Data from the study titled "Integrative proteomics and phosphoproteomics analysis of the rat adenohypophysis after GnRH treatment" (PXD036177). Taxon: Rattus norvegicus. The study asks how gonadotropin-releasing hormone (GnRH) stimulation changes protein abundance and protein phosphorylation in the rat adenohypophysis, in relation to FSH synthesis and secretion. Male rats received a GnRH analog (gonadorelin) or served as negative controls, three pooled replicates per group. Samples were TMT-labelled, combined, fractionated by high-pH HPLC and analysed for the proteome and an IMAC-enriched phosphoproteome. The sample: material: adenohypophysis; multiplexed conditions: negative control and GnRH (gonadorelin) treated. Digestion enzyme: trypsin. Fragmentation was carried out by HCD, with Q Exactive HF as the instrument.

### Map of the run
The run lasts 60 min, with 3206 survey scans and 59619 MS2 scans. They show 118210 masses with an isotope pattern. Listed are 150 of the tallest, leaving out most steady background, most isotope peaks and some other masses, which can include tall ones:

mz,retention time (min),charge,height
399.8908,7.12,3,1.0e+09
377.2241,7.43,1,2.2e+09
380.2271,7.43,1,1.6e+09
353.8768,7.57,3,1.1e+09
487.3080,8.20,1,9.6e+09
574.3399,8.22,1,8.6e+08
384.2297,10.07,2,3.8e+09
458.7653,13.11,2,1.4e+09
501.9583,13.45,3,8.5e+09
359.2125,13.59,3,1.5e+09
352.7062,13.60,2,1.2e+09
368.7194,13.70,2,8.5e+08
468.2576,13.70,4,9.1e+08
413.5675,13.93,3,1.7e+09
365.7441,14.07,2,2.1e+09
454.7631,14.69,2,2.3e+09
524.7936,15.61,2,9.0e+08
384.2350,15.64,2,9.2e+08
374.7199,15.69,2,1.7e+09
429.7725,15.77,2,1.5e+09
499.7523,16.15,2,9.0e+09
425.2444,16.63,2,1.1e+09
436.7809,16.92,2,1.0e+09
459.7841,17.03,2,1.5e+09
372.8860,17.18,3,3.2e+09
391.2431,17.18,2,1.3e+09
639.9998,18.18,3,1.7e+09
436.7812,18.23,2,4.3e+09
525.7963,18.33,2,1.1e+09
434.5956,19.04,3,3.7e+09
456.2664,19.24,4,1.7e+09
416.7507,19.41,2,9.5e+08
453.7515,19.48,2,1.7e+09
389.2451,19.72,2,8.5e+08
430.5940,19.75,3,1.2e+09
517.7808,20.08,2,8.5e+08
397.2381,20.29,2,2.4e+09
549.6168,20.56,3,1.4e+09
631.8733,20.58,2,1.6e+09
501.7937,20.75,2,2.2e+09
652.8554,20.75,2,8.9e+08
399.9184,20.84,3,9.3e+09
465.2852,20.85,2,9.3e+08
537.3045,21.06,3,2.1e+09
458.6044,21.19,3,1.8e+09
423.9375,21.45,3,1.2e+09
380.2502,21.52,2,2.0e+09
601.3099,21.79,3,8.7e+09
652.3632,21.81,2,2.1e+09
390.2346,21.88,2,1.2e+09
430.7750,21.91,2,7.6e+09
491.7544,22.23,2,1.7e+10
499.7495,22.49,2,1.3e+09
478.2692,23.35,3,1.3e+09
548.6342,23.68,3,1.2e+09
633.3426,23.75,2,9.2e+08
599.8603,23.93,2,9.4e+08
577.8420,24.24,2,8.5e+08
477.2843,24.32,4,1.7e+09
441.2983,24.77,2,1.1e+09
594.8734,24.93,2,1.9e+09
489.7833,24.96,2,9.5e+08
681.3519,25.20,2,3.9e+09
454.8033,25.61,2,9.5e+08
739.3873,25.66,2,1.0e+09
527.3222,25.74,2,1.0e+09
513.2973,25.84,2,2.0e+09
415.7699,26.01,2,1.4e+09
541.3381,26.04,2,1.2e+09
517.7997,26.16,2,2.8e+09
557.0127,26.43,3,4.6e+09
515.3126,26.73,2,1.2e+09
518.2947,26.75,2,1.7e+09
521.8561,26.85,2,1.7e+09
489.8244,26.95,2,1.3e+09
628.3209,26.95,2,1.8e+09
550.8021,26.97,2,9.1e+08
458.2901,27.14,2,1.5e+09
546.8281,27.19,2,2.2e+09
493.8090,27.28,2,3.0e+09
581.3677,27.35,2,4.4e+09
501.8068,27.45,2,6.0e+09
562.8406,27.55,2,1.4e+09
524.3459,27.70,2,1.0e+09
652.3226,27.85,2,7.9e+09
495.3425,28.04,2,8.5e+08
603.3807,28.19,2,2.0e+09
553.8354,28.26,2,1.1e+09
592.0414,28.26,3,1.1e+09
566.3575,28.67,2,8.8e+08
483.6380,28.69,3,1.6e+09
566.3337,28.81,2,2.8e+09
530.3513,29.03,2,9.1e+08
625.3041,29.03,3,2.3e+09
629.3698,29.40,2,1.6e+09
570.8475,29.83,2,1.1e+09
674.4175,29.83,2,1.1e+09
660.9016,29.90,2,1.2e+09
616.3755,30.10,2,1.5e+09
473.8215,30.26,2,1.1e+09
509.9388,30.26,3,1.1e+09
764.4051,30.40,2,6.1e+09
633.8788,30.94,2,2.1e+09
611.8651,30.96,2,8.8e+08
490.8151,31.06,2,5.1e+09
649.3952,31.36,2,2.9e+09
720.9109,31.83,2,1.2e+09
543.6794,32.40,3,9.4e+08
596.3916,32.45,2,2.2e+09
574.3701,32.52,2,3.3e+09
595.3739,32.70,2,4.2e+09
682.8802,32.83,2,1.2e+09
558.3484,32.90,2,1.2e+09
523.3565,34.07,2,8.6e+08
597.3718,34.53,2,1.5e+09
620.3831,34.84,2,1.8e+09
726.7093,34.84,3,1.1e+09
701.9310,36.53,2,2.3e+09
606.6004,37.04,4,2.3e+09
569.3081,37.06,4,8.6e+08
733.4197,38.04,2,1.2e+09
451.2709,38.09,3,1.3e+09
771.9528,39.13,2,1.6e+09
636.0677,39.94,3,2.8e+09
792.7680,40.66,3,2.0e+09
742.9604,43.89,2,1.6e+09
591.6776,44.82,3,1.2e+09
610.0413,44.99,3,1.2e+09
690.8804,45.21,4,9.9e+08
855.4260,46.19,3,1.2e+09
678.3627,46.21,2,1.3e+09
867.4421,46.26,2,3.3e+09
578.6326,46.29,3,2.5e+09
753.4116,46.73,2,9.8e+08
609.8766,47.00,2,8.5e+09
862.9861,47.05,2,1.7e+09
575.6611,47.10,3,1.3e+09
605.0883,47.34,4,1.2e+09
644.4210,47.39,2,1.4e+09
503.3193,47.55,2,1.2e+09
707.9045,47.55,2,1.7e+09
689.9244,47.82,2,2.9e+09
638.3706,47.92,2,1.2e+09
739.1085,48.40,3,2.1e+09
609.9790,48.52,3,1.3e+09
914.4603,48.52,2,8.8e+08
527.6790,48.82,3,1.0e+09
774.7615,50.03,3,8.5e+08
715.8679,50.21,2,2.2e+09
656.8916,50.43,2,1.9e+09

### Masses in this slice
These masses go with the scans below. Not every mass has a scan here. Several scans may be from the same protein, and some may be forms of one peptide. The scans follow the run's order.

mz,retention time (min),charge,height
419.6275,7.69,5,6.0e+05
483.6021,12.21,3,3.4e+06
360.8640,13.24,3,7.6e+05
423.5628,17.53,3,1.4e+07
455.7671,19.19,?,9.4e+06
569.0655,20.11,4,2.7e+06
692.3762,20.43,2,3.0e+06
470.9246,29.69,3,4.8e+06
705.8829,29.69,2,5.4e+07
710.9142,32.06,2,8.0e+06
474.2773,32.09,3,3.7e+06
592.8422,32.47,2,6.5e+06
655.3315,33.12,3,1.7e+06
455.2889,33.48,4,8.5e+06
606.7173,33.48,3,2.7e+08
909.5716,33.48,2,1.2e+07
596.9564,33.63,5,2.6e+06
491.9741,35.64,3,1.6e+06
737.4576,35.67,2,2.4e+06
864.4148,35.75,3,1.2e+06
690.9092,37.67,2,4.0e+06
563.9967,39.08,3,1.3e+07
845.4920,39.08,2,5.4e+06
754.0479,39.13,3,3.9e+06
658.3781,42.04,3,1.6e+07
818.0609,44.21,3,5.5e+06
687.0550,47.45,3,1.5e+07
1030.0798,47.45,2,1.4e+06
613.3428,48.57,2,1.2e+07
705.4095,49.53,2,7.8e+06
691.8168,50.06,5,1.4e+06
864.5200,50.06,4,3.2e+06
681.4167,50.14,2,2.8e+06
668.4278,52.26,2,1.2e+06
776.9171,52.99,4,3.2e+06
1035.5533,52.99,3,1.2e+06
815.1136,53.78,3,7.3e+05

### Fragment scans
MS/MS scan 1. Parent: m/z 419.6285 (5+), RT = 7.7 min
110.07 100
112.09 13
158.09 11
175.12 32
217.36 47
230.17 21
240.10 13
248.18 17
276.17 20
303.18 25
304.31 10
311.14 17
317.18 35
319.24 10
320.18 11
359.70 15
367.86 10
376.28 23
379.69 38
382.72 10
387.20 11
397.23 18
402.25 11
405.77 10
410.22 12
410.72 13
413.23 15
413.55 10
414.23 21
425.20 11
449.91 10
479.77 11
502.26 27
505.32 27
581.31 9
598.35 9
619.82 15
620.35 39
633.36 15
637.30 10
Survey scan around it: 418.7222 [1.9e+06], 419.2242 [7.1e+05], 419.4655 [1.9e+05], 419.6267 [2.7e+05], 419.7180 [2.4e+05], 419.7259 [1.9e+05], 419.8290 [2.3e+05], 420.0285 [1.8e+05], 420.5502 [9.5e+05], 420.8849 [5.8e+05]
Identified fragments: no assignments
Candidate sequences: none found

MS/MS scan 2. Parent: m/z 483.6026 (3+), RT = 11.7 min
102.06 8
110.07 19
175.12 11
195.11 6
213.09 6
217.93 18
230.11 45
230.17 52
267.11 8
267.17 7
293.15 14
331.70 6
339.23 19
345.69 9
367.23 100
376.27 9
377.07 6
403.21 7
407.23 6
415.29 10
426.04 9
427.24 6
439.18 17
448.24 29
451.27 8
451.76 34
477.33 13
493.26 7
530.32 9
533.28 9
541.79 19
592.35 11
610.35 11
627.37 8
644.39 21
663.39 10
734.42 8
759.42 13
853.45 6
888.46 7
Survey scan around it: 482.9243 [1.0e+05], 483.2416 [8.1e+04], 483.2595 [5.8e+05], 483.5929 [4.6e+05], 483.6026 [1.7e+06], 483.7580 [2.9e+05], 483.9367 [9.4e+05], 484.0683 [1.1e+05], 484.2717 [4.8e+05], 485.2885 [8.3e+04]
Identified fragments:
mz,ion
367.23,b1+
230.17,tag ion
541.79,y7++
110.07,Imm-H
339.23,a1+
376.27,y1+
533.28,y7-NH3++
102.06,Imm-E
493.26,y6++
427.24,y5-NH3++
853.45,y5-NH3+
Candidate sequences:
1. (tmt)-HPDEDIHK(tmt), unlikely, 35%

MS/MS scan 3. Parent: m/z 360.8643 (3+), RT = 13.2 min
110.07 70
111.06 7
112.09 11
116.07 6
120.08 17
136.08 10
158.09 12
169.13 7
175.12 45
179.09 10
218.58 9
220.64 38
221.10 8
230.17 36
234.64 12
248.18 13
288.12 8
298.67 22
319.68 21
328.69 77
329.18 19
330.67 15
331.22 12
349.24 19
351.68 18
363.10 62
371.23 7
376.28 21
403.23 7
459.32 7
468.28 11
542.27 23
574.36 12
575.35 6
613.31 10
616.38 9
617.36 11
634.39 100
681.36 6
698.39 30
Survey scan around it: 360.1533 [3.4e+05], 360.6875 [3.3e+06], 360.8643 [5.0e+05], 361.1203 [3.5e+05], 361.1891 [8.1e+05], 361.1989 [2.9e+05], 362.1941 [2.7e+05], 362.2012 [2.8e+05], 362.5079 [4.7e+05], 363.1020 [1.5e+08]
Identified fragments:
mz,ion
110.07,Imm-H
175.12,y1+
230.17,tag ion
542.27,y4+
298.67,b4++
120.08,Imm-F
234.64,b2++
331.22,b1+
158.09,y1-NH3+
468.28,b2+
112.09,Imm-R-NH3
613.31,y5+
136.08,Imm-Y
Candidate sequences:
1. (tmt)-THAGFYR, confident, 98%

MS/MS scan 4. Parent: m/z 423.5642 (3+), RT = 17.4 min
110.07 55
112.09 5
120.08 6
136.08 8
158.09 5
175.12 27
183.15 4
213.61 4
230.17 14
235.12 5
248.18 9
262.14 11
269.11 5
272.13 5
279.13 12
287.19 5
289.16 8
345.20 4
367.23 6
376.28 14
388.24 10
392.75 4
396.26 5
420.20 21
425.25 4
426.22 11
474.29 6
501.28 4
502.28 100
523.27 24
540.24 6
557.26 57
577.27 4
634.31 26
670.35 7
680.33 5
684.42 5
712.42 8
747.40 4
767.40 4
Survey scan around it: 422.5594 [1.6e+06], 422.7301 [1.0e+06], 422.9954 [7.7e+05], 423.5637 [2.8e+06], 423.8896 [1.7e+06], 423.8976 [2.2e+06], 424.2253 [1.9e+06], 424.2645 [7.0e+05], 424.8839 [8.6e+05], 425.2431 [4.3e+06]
Identified fragments:
mz,ion
502.28,b3+
557.26,y4+
110.07,Imm-H
175.12,y1+
420.20,y3+
230.17,tag ion
279.13,y4++
388.24,b2+
289.16,y2+
712.42,b5+
670.35,y5+
474.29,a3+
540.24,y4-NH3+
287.19,b1+
158.09,y1-NH3+
272.13,y2-NH3+
269.11,internal HM
684.42,a5+
112.09,Imm-R-NH3
425.25,b6++
767.40,y6+
Candidate sequences:
1. (tmt)-GTNPLHMNR, confident, 99%

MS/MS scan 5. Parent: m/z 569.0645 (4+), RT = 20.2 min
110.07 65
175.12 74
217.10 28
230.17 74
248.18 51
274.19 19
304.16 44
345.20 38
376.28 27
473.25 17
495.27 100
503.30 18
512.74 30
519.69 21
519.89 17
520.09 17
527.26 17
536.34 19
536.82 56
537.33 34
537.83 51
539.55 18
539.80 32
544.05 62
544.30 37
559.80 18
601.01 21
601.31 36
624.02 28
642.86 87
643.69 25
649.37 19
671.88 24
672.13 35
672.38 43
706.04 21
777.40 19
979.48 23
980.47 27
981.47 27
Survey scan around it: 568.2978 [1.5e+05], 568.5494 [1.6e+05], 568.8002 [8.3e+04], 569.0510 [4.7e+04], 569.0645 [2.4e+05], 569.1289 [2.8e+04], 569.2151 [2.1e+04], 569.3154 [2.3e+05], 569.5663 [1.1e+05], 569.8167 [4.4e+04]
Identified fragments:
mz,ion
495.27,b5++
642.86,y9++
230.17,tag ion
175.12,y1+
536.82,y7++
345.20,b1+
601.31,b7++
643.69,y13+++
601.01,b10+++
473.25,y4+
Candidate sequences:
1. (tmt)-N(deam)GDK(tmt)DPDLK(tmt)EPSNR, possible, 55%

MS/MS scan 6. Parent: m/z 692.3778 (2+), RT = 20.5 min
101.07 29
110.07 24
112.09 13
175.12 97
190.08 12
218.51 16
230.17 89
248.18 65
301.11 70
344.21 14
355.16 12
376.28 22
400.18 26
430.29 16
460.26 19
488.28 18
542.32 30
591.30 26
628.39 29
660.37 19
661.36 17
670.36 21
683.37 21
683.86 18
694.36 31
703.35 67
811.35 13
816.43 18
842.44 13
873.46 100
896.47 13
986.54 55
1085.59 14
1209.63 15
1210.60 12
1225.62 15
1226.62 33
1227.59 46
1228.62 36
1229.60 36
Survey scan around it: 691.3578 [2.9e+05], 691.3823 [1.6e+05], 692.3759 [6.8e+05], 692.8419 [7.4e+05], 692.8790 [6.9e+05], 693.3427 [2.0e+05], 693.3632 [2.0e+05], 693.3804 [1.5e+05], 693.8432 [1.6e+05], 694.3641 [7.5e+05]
Identified fragments:
mz,ion
175.12,y1+
230.17,tag ion
542.32,b4+
101.07,Imm-Q
683.37,precursor-H2O++
488.28,y4+
1209.63,b10+
344.21,b2+
842.44,y7+
112.09,Imm-R-NH3
896.47,b7+
Candidate sequences:
1. (tmt)-GGPTPQEAIQ(deam)R, possible, 55%

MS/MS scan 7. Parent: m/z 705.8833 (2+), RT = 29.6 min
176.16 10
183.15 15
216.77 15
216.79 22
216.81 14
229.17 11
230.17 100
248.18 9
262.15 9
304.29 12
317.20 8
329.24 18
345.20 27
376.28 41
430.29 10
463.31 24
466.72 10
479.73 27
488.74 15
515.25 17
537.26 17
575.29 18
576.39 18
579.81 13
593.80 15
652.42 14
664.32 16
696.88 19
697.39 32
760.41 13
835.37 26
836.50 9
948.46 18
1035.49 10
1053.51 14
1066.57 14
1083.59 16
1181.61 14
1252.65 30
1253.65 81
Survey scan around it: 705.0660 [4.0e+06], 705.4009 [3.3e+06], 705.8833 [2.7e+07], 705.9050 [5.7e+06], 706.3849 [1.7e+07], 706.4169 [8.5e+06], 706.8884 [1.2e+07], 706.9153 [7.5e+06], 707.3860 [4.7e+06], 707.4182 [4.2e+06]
Identified fragments:
mz,ion
230.17,tag ion
376.28,y1+
345.20,b1+
835.37,b5+
463.31,y2+
696.88,precursor-H2O++
575.29,b3+
576.39,y3+
948.46,b6+
1066.57,y7+
1035.49,b7+
317.20,a1+
Candidate sequences:
1. (tmt)-DTEEMLSK(tmt), confident, 99%

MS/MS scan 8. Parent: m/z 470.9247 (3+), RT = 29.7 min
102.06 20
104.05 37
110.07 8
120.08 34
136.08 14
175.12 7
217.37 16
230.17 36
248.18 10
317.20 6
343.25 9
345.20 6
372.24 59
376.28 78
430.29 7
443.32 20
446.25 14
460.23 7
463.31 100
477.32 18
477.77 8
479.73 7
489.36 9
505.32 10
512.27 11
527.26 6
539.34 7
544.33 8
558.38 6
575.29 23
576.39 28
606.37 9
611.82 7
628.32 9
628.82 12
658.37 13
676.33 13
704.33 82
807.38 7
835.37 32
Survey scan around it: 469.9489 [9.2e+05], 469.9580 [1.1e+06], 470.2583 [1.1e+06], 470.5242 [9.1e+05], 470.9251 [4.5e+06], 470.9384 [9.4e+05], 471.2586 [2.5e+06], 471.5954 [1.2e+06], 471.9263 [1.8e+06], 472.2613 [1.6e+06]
The same neutral mass as scan 7, in a different charge state and at about the same time. The peaks in common include that scan's b1+, b3+, b5+, y1+, y2+ and y3+.
Identified fragments:
mz,ion
463.31,y2+
704.33,b4+
376.28,y1+
104.05,Imm-M
230.17,tag ion
835.37,b5+
576.39,y3+
575.29,b3+
102.06,Imm-E
446.25,b2+
676.33,a4+
807.38,a5+
345.20,b1+
558.38,y3-H2O+
317.20,a1+
Candidate sequences:
1. (tmt)-DTEEMLSK(tmt), confident, 99%

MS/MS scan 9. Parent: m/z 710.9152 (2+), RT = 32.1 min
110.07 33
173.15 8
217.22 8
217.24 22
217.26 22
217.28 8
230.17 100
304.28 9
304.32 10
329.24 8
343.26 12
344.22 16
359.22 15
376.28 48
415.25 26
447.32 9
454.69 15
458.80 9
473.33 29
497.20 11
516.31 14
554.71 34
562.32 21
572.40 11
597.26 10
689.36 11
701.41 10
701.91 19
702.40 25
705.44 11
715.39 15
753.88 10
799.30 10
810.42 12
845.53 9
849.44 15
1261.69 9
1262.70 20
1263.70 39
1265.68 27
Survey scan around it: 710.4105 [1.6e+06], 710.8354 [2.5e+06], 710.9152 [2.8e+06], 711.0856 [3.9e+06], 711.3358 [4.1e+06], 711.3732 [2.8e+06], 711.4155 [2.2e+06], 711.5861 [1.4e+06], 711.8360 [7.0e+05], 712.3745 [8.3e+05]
Identified fragments:
mz,ion
230.17,tag ion
376.28,y1+
473.33,y2+
702.40,precursor-NH3++
701.91,precursor-H2O++
344.22,y4++
849.44,b6+
343.26,b1+
572.40,y3+
Candidate sequences:
1. (tmt)-INYGGDVPK(tmt), confident, 99%

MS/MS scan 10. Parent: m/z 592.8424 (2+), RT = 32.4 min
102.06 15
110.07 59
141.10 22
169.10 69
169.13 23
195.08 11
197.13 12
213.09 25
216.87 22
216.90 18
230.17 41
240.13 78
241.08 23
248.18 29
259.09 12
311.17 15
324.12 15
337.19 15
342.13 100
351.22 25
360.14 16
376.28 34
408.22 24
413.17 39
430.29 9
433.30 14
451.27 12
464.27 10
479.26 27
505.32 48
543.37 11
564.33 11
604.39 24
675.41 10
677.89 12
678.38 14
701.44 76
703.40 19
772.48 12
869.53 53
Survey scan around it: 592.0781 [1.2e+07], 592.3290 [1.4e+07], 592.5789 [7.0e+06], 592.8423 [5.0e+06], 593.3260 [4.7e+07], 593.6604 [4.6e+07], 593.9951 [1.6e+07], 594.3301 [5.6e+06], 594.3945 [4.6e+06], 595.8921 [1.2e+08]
Identified fragments: no assignments
Candidate sequences: none found

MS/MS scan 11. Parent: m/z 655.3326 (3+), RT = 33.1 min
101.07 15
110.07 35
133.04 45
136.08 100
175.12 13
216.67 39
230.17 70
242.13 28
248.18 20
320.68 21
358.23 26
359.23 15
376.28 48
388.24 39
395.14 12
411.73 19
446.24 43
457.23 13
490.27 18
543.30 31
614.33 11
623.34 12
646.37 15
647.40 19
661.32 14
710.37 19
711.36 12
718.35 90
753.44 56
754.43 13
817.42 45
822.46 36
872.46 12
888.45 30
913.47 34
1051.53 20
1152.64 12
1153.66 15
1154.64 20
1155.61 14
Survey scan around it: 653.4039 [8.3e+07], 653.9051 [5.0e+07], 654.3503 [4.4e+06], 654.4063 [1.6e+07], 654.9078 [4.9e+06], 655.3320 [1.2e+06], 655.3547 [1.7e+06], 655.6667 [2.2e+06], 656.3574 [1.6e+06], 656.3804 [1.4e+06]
Identified fragments:
mz,ion
136.08,Imm-Y
718.35,y7+
230.17,tag ion
753.44,b5+
817.42,y8+
133.04,Imm-C(cam)
446.24,b2+
913.47,b6+
543.30,b3+
888.45,y9+
1051.53,y10+
101.07,Imm-Q
661.32,y6+
175.12,y1+
395.14,internal C(cam)YA
Candidate sequences:
1. (tmt)-SEPPIC(cam)YAVGSQSSPR, confident, 99%

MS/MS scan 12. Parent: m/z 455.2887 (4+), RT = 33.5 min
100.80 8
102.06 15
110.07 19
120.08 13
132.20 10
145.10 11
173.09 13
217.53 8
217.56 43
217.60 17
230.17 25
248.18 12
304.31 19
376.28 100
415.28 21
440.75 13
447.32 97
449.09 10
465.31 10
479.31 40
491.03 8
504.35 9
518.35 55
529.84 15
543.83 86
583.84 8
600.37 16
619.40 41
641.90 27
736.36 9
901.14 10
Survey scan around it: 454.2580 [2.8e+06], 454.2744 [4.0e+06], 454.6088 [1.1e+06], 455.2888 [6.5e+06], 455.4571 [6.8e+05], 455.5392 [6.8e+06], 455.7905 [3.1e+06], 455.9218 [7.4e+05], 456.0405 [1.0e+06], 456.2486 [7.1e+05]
Identified fragments:
mz,ion
376.28,y1+
447.32,y2+
543.83,b5++
518.35,y3+
619.40,y4+
479.31,b4++
641.90,b7-H2O++
230.17,tag ion
415.28,b3++
600.37,b6++
102.06,Imm-E
173.09,internal TA
145.10,internal TA-CO
Candidate sequences:
1. (tmt)-K(tmt)IEQELTAAK(tmt), probable, 95%

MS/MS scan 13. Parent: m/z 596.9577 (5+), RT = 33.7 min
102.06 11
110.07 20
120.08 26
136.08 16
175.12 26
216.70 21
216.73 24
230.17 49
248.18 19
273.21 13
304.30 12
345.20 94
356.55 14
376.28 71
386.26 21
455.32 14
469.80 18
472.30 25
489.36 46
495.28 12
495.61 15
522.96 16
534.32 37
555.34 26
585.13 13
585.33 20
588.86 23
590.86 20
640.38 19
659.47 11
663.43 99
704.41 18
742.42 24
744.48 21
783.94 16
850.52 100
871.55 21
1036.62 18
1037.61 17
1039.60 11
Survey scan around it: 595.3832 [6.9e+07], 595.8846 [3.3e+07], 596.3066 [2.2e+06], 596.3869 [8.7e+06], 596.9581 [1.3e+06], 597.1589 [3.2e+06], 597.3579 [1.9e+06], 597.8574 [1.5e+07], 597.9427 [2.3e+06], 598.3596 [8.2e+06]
Identified fragments:
mz,ion
850.52,y12++
663.43,y8++
376.28,y1+
230.17,tag ion
489.36,y2+
534.32,b5++
742.42,b9++
871.55,y6+
110.07,Imm-H
590.86,b6++
469.80,b4++
783.94,b10-H2O++
495.61,b9+++ iso1
455.32,internal PK(tmt)
356.55,b5+++
495.28,b9+++
102.06,Imm-E
659.47,y4+
Candidate sequences:
1. (tmt)-K(tmt)DVHEITSDTAPK(tmt)PDAVLK(tmt), confident, 98%

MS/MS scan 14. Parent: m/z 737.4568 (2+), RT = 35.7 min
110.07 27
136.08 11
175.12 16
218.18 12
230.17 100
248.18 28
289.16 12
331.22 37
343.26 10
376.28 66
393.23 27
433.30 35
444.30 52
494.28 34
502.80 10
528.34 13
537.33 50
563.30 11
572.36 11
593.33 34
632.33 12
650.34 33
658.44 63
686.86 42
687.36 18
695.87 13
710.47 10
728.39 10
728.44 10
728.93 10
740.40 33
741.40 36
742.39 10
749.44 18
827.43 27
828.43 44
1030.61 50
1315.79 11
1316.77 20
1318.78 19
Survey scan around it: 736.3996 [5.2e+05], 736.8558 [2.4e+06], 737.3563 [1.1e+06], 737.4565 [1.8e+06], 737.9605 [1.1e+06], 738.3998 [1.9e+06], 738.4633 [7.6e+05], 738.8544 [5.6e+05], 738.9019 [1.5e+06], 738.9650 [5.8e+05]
Identified fragments:
mz,ion
230.17,tag ion
376.28,y1+
444.30,b2+
1030.61,y8+
331.22,b1+
749.44,y5+
572.36,y9++
Candidate sequences:
1. (tmt)-TLPALGSQTK(tmt), probable, 90%

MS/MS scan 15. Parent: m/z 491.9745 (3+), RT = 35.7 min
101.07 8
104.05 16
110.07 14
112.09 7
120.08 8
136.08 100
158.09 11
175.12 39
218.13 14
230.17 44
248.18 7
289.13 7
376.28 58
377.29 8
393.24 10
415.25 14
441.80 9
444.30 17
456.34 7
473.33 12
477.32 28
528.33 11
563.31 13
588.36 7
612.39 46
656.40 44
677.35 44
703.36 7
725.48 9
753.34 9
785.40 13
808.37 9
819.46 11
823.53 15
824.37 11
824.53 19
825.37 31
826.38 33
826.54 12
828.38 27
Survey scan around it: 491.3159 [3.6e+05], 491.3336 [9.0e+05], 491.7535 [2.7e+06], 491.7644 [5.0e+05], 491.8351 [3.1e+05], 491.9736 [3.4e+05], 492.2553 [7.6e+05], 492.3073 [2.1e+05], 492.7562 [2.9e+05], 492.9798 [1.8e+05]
Identified fragments:
mz,ion
376.28,y1+
612.39,b4+
230.17,tag ion
477.32,y2+
444.30,b2+
725.48,b5+
101.07,Imm-Q
588.36,y3-NH3+
Candidate sequences:
1. (tmt)-TLPALGSQTK(tmt), confident, 99%

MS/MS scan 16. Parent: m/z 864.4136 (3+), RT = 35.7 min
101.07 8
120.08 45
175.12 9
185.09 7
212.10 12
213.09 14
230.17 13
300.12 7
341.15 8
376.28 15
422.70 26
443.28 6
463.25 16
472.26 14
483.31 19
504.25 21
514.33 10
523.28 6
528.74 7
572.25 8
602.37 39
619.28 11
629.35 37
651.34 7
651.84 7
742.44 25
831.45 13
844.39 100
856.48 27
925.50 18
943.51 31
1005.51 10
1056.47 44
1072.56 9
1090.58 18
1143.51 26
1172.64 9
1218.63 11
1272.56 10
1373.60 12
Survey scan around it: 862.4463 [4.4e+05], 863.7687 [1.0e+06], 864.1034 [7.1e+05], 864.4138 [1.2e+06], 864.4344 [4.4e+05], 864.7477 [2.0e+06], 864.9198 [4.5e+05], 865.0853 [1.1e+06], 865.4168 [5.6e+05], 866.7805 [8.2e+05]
Identified fragments:
mz,ion
844.39,y7+
120.08,Imm-F
1056.47,y9+
629.35,b4+
943.51,b7+
856.48,b6+
1143.51,y10+
422.70,y7++
742.44,b5+
504.25,y4+
1090.58,b8+
925.50,b7-H2O+
213.09,internal PD
230.17,tag ion
1373.60,y12+
1218.63,b9+
619.28,y5+
1272.56,y11+
1072.56,b8-H2O+
175.12,y1+
572.25,y10++
101.07,Imm-Q
341.15,internal DPQ
185.09,internal SP
300.12,internal SPD
528.74,y9++
443.28,b2+
Candidate sequences:
1. (tmt)-NVADLNSFQTESPDPQDSNQR, confident, 99%

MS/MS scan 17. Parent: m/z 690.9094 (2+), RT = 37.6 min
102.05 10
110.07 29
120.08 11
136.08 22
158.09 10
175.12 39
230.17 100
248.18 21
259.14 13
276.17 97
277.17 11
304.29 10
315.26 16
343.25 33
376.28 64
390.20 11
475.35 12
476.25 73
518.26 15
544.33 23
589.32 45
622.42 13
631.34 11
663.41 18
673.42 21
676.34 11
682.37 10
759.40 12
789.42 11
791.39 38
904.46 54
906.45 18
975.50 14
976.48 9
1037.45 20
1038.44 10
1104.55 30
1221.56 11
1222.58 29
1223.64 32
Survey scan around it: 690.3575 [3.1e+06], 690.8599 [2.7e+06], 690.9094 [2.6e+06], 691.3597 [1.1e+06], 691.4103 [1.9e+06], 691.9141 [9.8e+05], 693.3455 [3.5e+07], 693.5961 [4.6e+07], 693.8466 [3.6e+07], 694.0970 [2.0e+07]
Identified fragments:
mz,ion
230.17,tag ion
376.28,y1+
906.45,b5+
518.26,b2+
622.42,y3+
475.35,y2+
759.40,b4+
120.08,Imm-F
631.34,b3+
390.20,b1+
Candidate sequences:
1. (tmt)-C(cam)QLQFVK(tmt), confident, 99%
Likely also present: (tmt)-LMDSLDAETR [z=2] - y1+ 175.12, y2+ 276.17, y4+ 476.25, b3+ 589.32, y7+ 791.39, b6+ 904.46, b7+ 975.50, y9+ 1037.45

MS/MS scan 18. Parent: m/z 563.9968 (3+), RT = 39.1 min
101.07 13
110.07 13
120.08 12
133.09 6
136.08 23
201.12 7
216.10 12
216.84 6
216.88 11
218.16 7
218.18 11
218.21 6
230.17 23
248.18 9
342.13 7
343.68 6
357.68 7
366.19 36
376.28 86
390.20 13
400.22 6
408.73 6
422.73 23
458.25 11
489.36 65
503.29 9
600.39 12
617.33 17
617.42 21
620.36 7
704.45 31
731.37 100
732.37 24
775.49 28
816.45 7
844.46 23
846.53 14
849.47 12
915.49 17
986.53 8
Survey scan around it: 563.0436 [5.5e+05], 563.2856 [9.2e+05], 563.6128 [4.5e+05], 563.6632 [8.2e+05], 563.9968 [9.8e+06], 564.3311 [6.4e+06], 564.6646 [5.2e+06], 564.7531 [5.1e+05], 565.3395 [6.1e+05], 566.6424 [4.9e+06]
Identified fragments:
mz,ion
731.37,b4+
376.28,y1+
489.36,y2+
704.45,y4+
775.49,y5+
844.46,b5+
230.17,tag ion
617.42,y3+
915.49,b6+
617.33,b3+
846.53,y6+
390.20,b1+
101.07,Imm-Q
600.39,y3-NH3+
216.10,internal SQ
503.29,b2+
986.53,b7+
400.22,internal ASQL
Candidate sequences:
1. (tmt)-C(cam)LNNLAASQLK(tmt), confident, 99%

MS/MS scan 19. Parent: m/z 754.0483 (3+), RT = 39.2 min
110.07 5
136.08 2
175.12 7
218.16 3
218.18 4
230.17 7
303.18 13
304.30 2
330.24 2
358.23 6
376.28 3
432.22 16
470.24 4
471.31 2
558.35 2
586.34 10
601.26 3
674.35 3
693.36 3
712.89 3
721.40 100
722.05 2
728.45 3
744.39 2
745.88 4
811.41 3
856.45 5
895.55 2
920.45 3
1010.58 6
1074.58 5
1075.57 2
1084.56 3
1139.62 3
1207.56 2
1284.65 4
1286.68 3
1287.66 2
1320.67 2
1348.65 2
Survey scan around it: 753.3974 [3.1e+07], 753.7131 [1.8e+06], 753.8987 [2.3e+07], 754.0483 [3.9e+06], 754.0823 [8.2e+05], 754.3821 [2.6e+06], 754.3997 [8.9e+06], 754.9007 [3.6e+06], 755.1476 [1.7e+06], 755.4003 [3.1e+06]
Identified fragments:
mz,ion
230.17,tag ion
175.12,y1+
110.07,Imm-H
470.24,b6++
811.41,b5+
674.35,b4+
136.08,Imm-Y
1207.56,y9+
1320.67,y10+
Candidate sequences:
1. (tmt)-SELDHQLQEYQQNLER selected as M+1, likely, 75%

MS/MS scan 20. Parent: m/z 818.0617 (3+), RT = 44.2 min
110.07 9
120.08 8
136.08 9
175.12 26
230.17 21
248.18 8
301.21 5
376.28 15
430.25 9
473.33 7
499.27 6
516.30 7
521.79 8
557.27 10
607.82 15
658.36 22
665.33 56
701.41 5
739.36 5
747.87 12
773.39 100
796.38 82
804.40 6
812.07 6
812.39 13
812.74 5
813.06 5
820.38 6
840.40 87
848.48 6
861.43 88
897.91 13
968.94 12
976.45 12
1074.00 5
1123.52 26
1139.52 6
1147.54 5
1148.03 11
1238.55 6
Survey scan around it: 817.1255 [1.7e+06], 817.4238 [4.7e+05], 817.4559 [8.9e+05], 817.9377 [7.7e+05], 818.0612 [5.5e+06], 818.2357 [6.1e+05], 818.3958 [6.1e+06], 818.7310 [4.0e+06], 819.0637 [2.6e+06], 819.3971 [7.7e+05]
Identified fragments:
mz,ion
773.39,b5+
861.43,y8+
840.40,y15++
796.38,b12++
665.33,b10++
1123.52,y10+
175.12,y1+
658.36,b4+
230.17,tag ion
607.82,b9++
897.91,y16++
812.39,precursor-NH3+++
976.45,y9+
968.94,b16++
430.25,b2+
120.08,Imm-F
521.79,b7++
516.30,y4+
1238.55,y11+
804.40,y7+
499.27,y4-NH3+
1074.00,b18++
301.21,b1+
Candidate sequences:
1. (tmt)-AELDDLRGDDFN(deam)GSSNPLMR, confident, 99%

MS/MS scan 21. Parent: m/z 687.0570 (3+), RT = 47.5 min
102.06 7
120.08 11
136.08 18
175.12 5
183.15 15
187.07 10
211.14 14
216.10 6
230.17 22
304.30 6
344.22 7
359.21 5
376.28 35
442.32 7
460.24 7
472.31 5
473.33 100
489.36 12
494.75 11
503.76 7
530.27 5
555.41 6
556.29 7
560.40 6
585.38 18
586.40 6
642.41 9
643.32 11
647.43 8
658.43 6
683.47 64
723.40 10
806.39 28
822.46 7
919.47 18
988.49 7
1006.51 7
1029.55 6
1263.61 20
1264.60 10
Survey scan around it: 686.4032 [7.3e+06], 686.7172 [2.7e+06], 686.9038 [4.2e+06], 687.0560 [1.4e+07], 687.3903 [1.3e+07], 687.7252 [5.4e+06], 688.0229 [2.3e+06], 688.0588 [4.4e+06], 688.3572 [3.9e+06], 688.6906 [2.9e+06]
Identified fragments:
mz,ion
473.33,y2+
683.47,y4+
376.28,y1+
806.39,b5+
230.17,tag ion
1263.61,b10+
919.47,b6+
136.08,Imm-Y
183.15,internal IP-CO
211.14,internal IP
643.32,b4+
187.07,internal GE
556.29,b3+
988.49,b7-H2O+
102.06,Imm-E
1006.51,b7+
344.22,b1+
216.10,internal SAG
Candidate sequences:
1. (tmt)-NPDSYLSAGEIPLPK(tmt), confident, 99%

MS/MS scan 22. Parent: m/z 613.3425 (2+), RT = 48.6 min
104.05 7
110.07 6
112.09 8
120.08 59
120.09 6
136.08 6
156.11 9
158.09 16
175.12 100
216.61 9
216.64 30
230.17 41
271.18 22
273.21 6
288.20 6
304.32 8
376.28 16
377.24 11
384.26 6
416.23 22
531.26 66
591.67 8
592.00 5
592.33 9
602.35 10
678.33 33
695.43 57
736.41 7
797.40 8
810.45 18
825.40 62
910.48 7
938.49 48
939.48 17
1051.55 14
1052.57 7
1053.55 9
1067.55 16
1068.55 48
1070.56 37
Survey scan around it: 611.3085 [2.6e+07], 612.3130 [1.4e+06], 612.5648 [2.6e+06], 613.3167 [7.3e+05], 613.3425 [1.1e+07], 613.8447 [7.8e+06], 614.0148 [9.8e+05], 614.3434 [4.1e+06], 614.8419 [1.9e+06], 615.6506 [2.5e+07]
Identified fragments:
mz,ion
175.12,y1+
531.26,b3+
825.40,b5+
120.08,Imm-F
695.43,y5+
938.49,b6+
230.17,tag ion
678.33,b4+
416.23,b2+
271.18,y2-NH3+
810.45,y6+
158.09,y1-NH3+
797.40,a5+
112.09,Imm-R-NH3
910.48,a6+
384.26,y3-NH3+
273.21,a1+
288.20,y2+
Candidate sequences:
1. (tmt)-ADDFFLLR, confident, 99%

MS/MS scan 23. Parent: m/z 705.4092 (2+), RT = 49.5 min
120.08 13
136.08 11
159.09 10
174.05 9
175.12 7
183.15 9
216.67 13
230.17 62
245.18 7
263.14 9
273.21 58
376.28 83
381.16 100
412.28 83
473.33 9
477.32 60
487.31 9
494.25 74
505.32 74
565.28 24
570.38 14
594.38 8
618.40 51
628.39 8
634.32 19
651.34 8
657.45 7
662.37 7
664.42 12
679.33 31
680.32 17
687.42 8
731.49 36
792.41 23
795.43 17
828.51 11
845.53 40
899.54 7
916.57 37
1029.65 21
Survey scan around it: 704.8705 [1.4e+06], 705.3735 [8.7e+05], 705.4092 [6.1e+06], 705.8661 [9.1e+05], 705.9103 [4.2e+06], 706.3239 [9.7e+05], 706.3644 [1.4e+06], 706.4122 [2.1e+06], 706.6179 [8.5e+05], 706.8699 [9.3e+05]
Identified fragments:
mz,ion
381.16,b1+
376.28,y1+
494.25,b2+
505.32,y2+
230.17,tag ion
618.40,y3+
845.53,y5+
916.57,y6+
731.49,y4+
679.33,b4+
565.28,b3+
792.41,b5+
1029.65,y7+
828.51,y5-NH3+
651.34,a4+
899.54,y6-NH3+
Candidate sequences:
1. (tmt)-C(triox)LANLIEK(tmt), probable, 90%

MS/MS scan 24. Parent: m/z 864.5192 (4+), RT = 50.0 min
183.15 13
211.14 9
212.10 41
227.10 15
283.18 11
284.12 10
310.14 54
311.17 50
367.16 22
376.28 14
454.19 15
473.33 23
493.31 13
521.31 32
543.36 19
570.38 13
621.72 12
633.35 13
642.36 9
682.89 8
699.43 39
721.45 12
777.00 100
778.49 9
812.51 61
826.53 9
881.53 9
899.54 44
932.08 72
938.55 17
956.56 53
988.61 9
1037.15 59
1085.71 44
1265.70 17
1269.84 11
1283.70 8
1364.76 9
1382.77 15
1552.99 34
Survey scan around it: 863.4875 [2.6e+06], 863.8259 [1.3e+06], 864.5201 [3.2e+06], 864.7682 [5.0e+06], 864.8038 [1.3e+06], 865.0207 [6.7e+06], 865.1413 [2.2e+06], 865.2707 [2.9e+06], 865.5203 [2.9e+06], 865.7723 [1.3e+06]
Identified fragments:
mz,ion
777.00,y11++
932.08,y14++
812.51,b5+
1037.15,y16++
956.56,b7+
311.17,internal PNV
899.54,b6+
1085.71,y6+
212.10,internal PN
699.43,b4+
1552.99,y11+
521.31,internal PLPNV
543.36,y6++
1265.70,b10-H2O+
938.55,b7-H2O+
227.10,internal PE
1382.77,b11+
376.28,y1+
570.38,b3+
183.15,internal PL-CO
621.72,y14+++
1269.84,y8+
284.12,internal GPE
881.53,b6-H2O+
826.53,y12++
211.14,internal PL
1364.76,b11-H2O+
1283.70,b10+
Candidate sequences:
1. (tmt)-NLLEISGPETVPLPNVPSVALPSK(tmt)PAK(tmt), confident, 98%

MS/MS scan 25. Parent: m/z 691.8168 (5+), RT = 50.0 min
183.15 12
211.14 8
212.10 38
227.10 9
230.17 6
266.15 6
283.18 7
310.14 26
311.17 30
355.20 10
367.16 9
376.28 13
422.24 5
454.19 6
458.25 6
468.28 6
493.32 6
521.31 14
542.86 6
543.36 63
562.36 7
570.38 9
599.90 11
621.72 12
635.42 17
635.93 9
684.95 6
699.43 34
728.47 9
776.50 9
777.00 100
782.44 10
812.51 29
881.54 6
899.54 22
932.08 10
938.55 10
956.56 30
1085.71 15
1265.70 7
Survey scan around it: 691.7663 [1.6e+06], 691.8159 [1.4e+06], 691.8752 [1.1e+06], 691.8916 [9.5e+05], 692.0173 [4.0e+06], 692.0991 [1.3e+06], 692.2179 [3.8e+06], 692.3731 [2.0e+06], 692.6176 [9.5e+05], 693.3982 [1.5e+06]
Same neutral mass as scan 24, in a different charge state and at about the same time. Recurring here: scan 24's b6+, b7+, y1+, y6+, y6++, y11++, y14++ and y14+++.
Identified fragments:
mz,ion
777.00,y11++
543.36,y6++
212.10,internal PN
699.43,b4+
311.17,internal PNV
956.56,b7+
812.51,b5+
899.54,b6+
635.42,y8++
1085.71,y6+
521.31,internal PLPNV
376.28,y1+
183.15,internal PL-CO
621.72,y14+++
599.90,y7++
932.08,y14++
355.20,internal ISGP
938.55,b7-H2O+
227.10,internal PE
728.47,y10++
570.38,b3+
211.14,internal PL
1265.70,b10-H2O+
468.28,internal PSVAL
230.17,tag ion
881.54,b6-H2O+
684.95,y9++
422.24,internal PLPN
Candidate sequences:
1. (tmt)-NLLEISGPETVPLPNVPSVALPSK(tmt)PAK(tmt), confident, 99%

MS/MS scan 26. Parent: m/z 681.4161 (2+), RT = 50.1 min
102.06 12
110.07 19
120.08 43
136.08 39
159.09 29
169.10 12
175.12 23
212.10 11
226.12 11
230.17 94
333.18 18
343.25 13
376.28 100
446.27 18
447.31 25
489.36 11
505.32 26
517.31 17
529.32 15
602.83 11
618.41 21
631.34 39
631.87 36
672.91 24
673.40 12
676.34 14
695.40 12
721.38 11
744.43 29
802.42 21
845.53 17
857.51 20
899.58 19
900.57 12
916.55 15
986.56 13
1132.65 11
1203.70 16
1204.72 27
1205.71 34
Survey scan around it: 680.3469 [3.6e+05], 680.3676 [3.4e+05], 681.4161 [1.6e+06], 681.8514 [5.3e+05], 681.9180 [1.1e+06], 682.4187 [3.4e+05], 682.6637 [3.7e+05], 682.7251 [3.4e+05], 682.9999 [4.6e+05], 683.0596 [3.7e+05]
Against scan 23, the neutral mass is about 47.99 Da lighter. The peaks in common include that scan's y1+, y2+, y3+ and y5+. Moved by the same mass: that scan's b1+ to 333.18, b2+ to 446.27, b3+ to 517.31, b4+ to 631.34, b5+ to 744.43.
Identified fragments:
mz,ion
376.28,y1+
230.17,tag ion
631.34,b4+
744.43,b5+
505.32,y2+
672.91,precursor-NH3++
618.41,y3+
857.51,b6+
446.27,b2+
333.18,b1+
517.31,b3+
845.53,y5+
986.56,b7+
102.06,Imm-E
Candidate sequences:
1. (tmt)-CLANLIEK(tmt), confident, 99%

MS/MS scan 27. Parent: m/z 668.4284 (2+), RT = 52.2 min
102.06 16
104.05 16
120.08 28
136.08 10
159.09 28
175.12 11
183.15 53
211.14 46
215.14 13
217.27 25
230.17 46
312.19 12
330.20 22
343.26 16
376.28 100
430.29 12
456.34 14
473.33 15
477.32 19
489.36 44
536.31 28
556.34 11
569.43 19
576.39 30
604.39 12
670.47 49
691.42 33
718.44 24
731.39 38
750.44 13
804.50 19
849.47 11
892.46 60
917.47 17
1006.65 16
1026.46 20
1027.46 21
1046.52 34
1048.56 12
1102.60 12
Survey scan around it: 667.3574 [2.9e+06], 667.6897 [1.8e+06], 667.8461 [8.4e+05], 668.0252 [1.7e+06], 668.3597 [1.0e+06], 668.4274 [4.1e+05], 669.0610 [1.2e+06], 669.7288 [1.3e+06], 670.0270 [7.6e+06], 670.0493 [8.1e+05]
Identified fragments:
mz,ion
670.47,b4+
230.17,tag ion
330.20,y3+
569.43,b3+
102.06,y1-H2O+
343.26,b1+
1006.65,b8+
456.34,b2+
215.14,y2-H2O+
312.19,y3-H2O+
Candidate sequences:
1. (tmt)-LILTPPAAPLT, confident, 99%

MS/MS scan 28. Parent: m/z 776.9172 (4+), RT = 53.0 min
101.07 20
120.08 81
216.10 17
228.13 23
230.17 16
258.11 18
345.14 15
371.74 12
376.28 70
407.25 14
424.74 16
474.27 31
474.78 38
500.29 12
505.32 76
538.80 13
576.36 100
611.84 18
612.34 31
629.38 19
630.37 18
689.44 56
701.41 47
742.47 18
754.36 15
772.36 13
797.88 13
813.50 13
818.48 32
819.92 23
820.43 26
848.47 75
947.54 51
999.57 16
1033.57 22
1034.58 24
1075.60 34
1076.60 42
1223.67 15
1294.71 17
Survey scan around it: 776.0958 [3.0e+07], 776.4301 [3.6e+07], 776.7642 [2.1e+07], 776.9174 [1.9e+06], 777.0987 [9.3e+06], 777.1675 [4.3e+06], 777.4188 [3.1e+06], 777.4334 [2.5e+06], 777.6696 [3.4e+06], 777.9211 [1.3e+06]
Identified fragments:
mz,ion
629.38,b4+
742.47,b5+
999.57,b8+
230.17,tag ion
754.36,y14++
813.50,b6+
797.88,y15++
772.36,y7+
Candidate sequences:
1. (tmt)-TANLLAEGLSLVVSPDSIHSVAPENEGR, probable, 90%
Likely also present: (tmt)-ITGEAFVQFASQELAEK(tmt) [z=3] - y1+ 376.28, y2+ 505.32, y3+ 576.36, b4+ 630.37, y4+ 689.44, y5+ 818.48, b6+ 848.47, b7+ 947.54, y7+ 1033.57, b8+ 1075.60

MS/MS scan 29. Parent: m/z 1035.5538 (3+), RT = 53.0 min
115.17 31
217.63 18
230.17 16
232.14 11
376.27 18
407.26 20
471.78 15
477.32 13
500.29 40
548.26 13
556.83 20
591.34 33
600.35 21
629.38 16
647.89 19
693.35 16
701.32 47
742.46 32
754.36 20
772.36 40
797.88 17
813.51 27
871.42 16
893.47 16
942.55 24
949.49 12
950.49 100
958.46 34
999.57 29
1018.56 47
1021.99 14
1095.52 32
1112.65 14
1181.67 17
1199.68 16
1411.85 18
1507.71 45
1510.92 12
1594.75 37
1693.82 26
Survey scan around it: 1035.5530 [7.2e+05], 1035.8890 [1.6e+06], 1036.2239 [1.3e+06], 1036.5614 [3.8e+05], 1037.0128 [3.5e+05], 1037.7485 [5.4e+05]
Same neutral mass as scan 28, at another charge and at about the same time. The peaks in common include scan 28's b4+, b5+, b6+, b8+, y7+, y14++ and y15++.
Identified fragments:
mz,ion
701.32,y6+
1507.71,y14+
772.36,y7+
1594.75,y15+
958.46,y9+
742.46,b5+
1095.52,y10+
999.57,b8+
813.51,b6+
1693.82,y16+
942.55,b7+
754.36,y14++
1411.85,b12+
1181.67,b10-H2O+
797.88,y15++
230.17,tag ion
871.42,y8+
1199.68,b10+
629.38,b4+
1112.65,b9+
548.26,y10++
1510.92,b13+
232.14,y2+
Candidate sequences:
1. (tmt)-TANLLAEGLSLVVSPDSIHSVAPENEGR, confident, 99%

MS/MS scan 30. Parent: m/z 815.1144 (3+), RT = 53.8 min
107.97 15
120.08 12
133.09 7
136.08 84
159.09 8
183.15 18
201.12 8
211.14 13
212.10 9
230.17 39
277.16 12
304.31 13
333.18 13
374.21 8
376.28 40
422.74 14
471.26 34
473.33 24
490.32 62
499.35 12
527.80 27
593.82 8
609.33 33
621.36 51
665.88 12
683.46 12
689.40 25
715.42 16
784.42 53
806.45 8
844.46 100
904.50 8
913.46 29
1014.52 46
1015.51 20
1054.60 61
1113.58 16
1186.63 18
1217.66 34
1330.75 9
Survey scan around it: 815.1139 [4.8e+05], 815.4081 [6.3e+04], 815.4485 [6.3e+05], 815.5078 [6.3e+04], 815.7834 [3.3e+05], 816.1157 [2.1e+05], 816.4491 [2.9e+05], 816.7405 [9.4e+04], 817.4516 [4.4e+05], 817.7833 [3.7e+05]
Identified fragments:
mz,ion
844.46,b6+
136.08,Imm-Y
490.32,y2+
1054.60,b8+
784.42,y4+
621.36,y3+
1014.52,y6+
376.28,y1+
230.17,tag ion
1217.66,b9+
913.46,y5+
183.15,internal PI-CO
1113.58,y7+
715.42,b5+
211.14,internal PI
499.35,b3+
277.16,internal IY
1330.75,b10+
201.12,internal VT
374.21,internal PIY
Candidate sequences:
1. (tmt)-AVVSEEPIYIVTEYMNK(tmt), confident, 99%

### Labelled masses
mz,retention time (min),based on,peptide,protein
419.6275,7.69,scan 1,no label,-
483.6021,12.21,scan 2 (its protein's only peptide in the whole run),(tmt)-HPDEDIHK(tmt) (only a guess),"Serpinb9d, if the peptide is right (rests on one peptide)"
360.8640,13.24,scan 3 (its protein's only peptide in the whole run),(tmt)-THAGFYR,Sdk2 (rests on one peptide)
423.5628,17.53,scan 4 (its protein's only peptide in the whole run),(tmt)-GTNPLHMNR,Ppp1r3f (rests on one peptide)
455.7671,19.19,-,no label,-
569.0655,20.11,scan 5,(tmt)-N(deam)GDK(tmt)DPDLK(tmt)EPSNR (uncertain),"Arid4b, if the peptide is right"
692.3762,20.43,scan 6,(tmt)-GGPTPQEAIQ(deam)R (uncertain),"Chmp4b, if the peptide is right"
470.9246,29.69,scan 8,(tmt)-DTEEMLSK(tmt),Chmp4b
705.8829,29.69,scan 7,(tmt)-DTEEMLSK(tmt),Chmp4b
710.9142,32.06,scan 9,(tmt)-INYGGDVPK(tmt),Sec14l4
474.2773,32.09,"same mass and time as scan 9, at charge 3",(tmt)-INYGGDVPK(tmt),Sec14l4
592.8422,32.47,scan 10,no label,-
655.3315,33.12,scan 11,(tmt)-SEPPIC(cam)YAVGSQSSPR,Arhgef28
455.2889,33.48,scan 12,(tmt)-K(tmt)IEQELTAAK(tmt),Chmp4b
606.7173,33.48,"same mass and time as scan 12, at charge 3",(tmt)-K(tmt)IEQELTAAK(tmt),Chmp4b
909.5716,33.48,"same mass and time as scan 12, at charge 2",(tmt)-K(tmt)IEQELTAAK(tmt),Chmp4b
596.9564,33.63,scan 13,(tmt)-K(tmt)DVHEITSDTAPK(tmt)PDAVLK(tmt),Arid4b
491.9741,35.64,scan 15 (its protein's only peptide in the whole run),(tmt)-TLPALGSQTK(tmt),Dusp12 (rests on one peptide)
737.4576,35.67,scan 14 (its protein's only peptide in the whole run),(tmt)-TLPALGSQTK(tmt),Dusp12 (rests on one peptide)
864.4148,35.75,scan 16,(tmt)-NVADLNSFQTESPDPQDSNQR,Arhgef28
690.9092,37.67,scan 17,(tmt)-C(cam)QLQFVK(tmt),Mtcl3
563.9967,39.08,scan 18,(tmt)-C(cam)LNNLAASQLK(tmt),Fkbp8
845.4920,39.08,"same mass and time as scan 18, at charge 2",(tmt)-C(cam)LNNLAASQLK(tmt),Fkbp8
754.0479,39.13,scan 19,(tmt)-SELDHQLQEYQQNLER selected as M+1 (uncertain),"Arhgef28, if the peptide is right"
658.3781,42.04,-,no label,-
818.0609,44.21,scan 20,(tmt)-AELDDLRGDDFN(deam)GSSNPLMR,Mtcl3
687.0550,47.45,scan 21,(tmt)-NPDSYLSAGEIPLPK(tmt),Gpr107
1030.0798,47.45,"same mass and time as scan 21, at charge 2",(tmt)-NPDSYLSAGEIPLPK(tmt),Gpr107
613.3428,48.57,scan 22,(tmt)-ADDFFLLR,Sec14l4
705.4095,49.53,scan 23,(tmt)-C(triox)LANLIEK(tmt),Complement C2 (Q7TP05)
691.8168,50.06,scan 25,(tmt)-NLLEISGPETVPLPNVPSVALPSK(tmt)PAK(tmt),Chmp4b
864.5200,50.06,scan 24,(tmt)-NLLEISGPETVPLPNVPSVALPSK(tmt)PAK(tmt),Chmp4b
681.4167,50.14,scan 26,(tmt)-CLANLIEK(tmt),Complement C2 (Q7TP05)
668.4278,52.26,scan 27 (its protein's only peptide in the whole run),(tmt)-LILTPPAAPLT,Lipe (rests on one peptide)
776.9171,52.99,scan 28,(tmt)-TANLLAEGLSLVVSPDSIHSVAPENEGR,Tmem43
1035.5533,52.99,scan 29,(tmt)-TANLLAEGLSLVVSPDSIHSVAPENEGR,Tmem43
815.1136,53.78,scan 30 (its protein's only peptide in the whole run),(tmt)-AVVSEEPIYIVTEYMNK(tmt),Src (or a close relative) (rests on one peptide)

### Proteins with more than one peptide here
- Scans 7, 8, 12, 24 and 25: 3 peptides of Charged multivesicular body protein 4B (Chmp4b, A0A8I5ZP83). These scans cover residues 31-38, 46-55 and 179-205 of its 224 residues. Scan 6 may belong here too.
- Scans 9 and 22: 2 peptides of SEC14-like lipid binding 4 (Sec14l4, D3ZUU8). These scans cover residues 33-40 and 258-266 of its 412 residues.
- Scans 11 and 16: 2 peptides of Rho guanine nucleotide exchange factor 28 (Arhgef28, P0C6P5). These scans cover residues 492-507 and 1644-1664 of its 1700 residues. Scan 19 may belong here too.
- Scans 17 and 20: 2 peptides of MTCL family member 3 (Mtcl3, A0ABK0L8H3). These scans cover residues 524-530 and 614-633 of its 974 residues.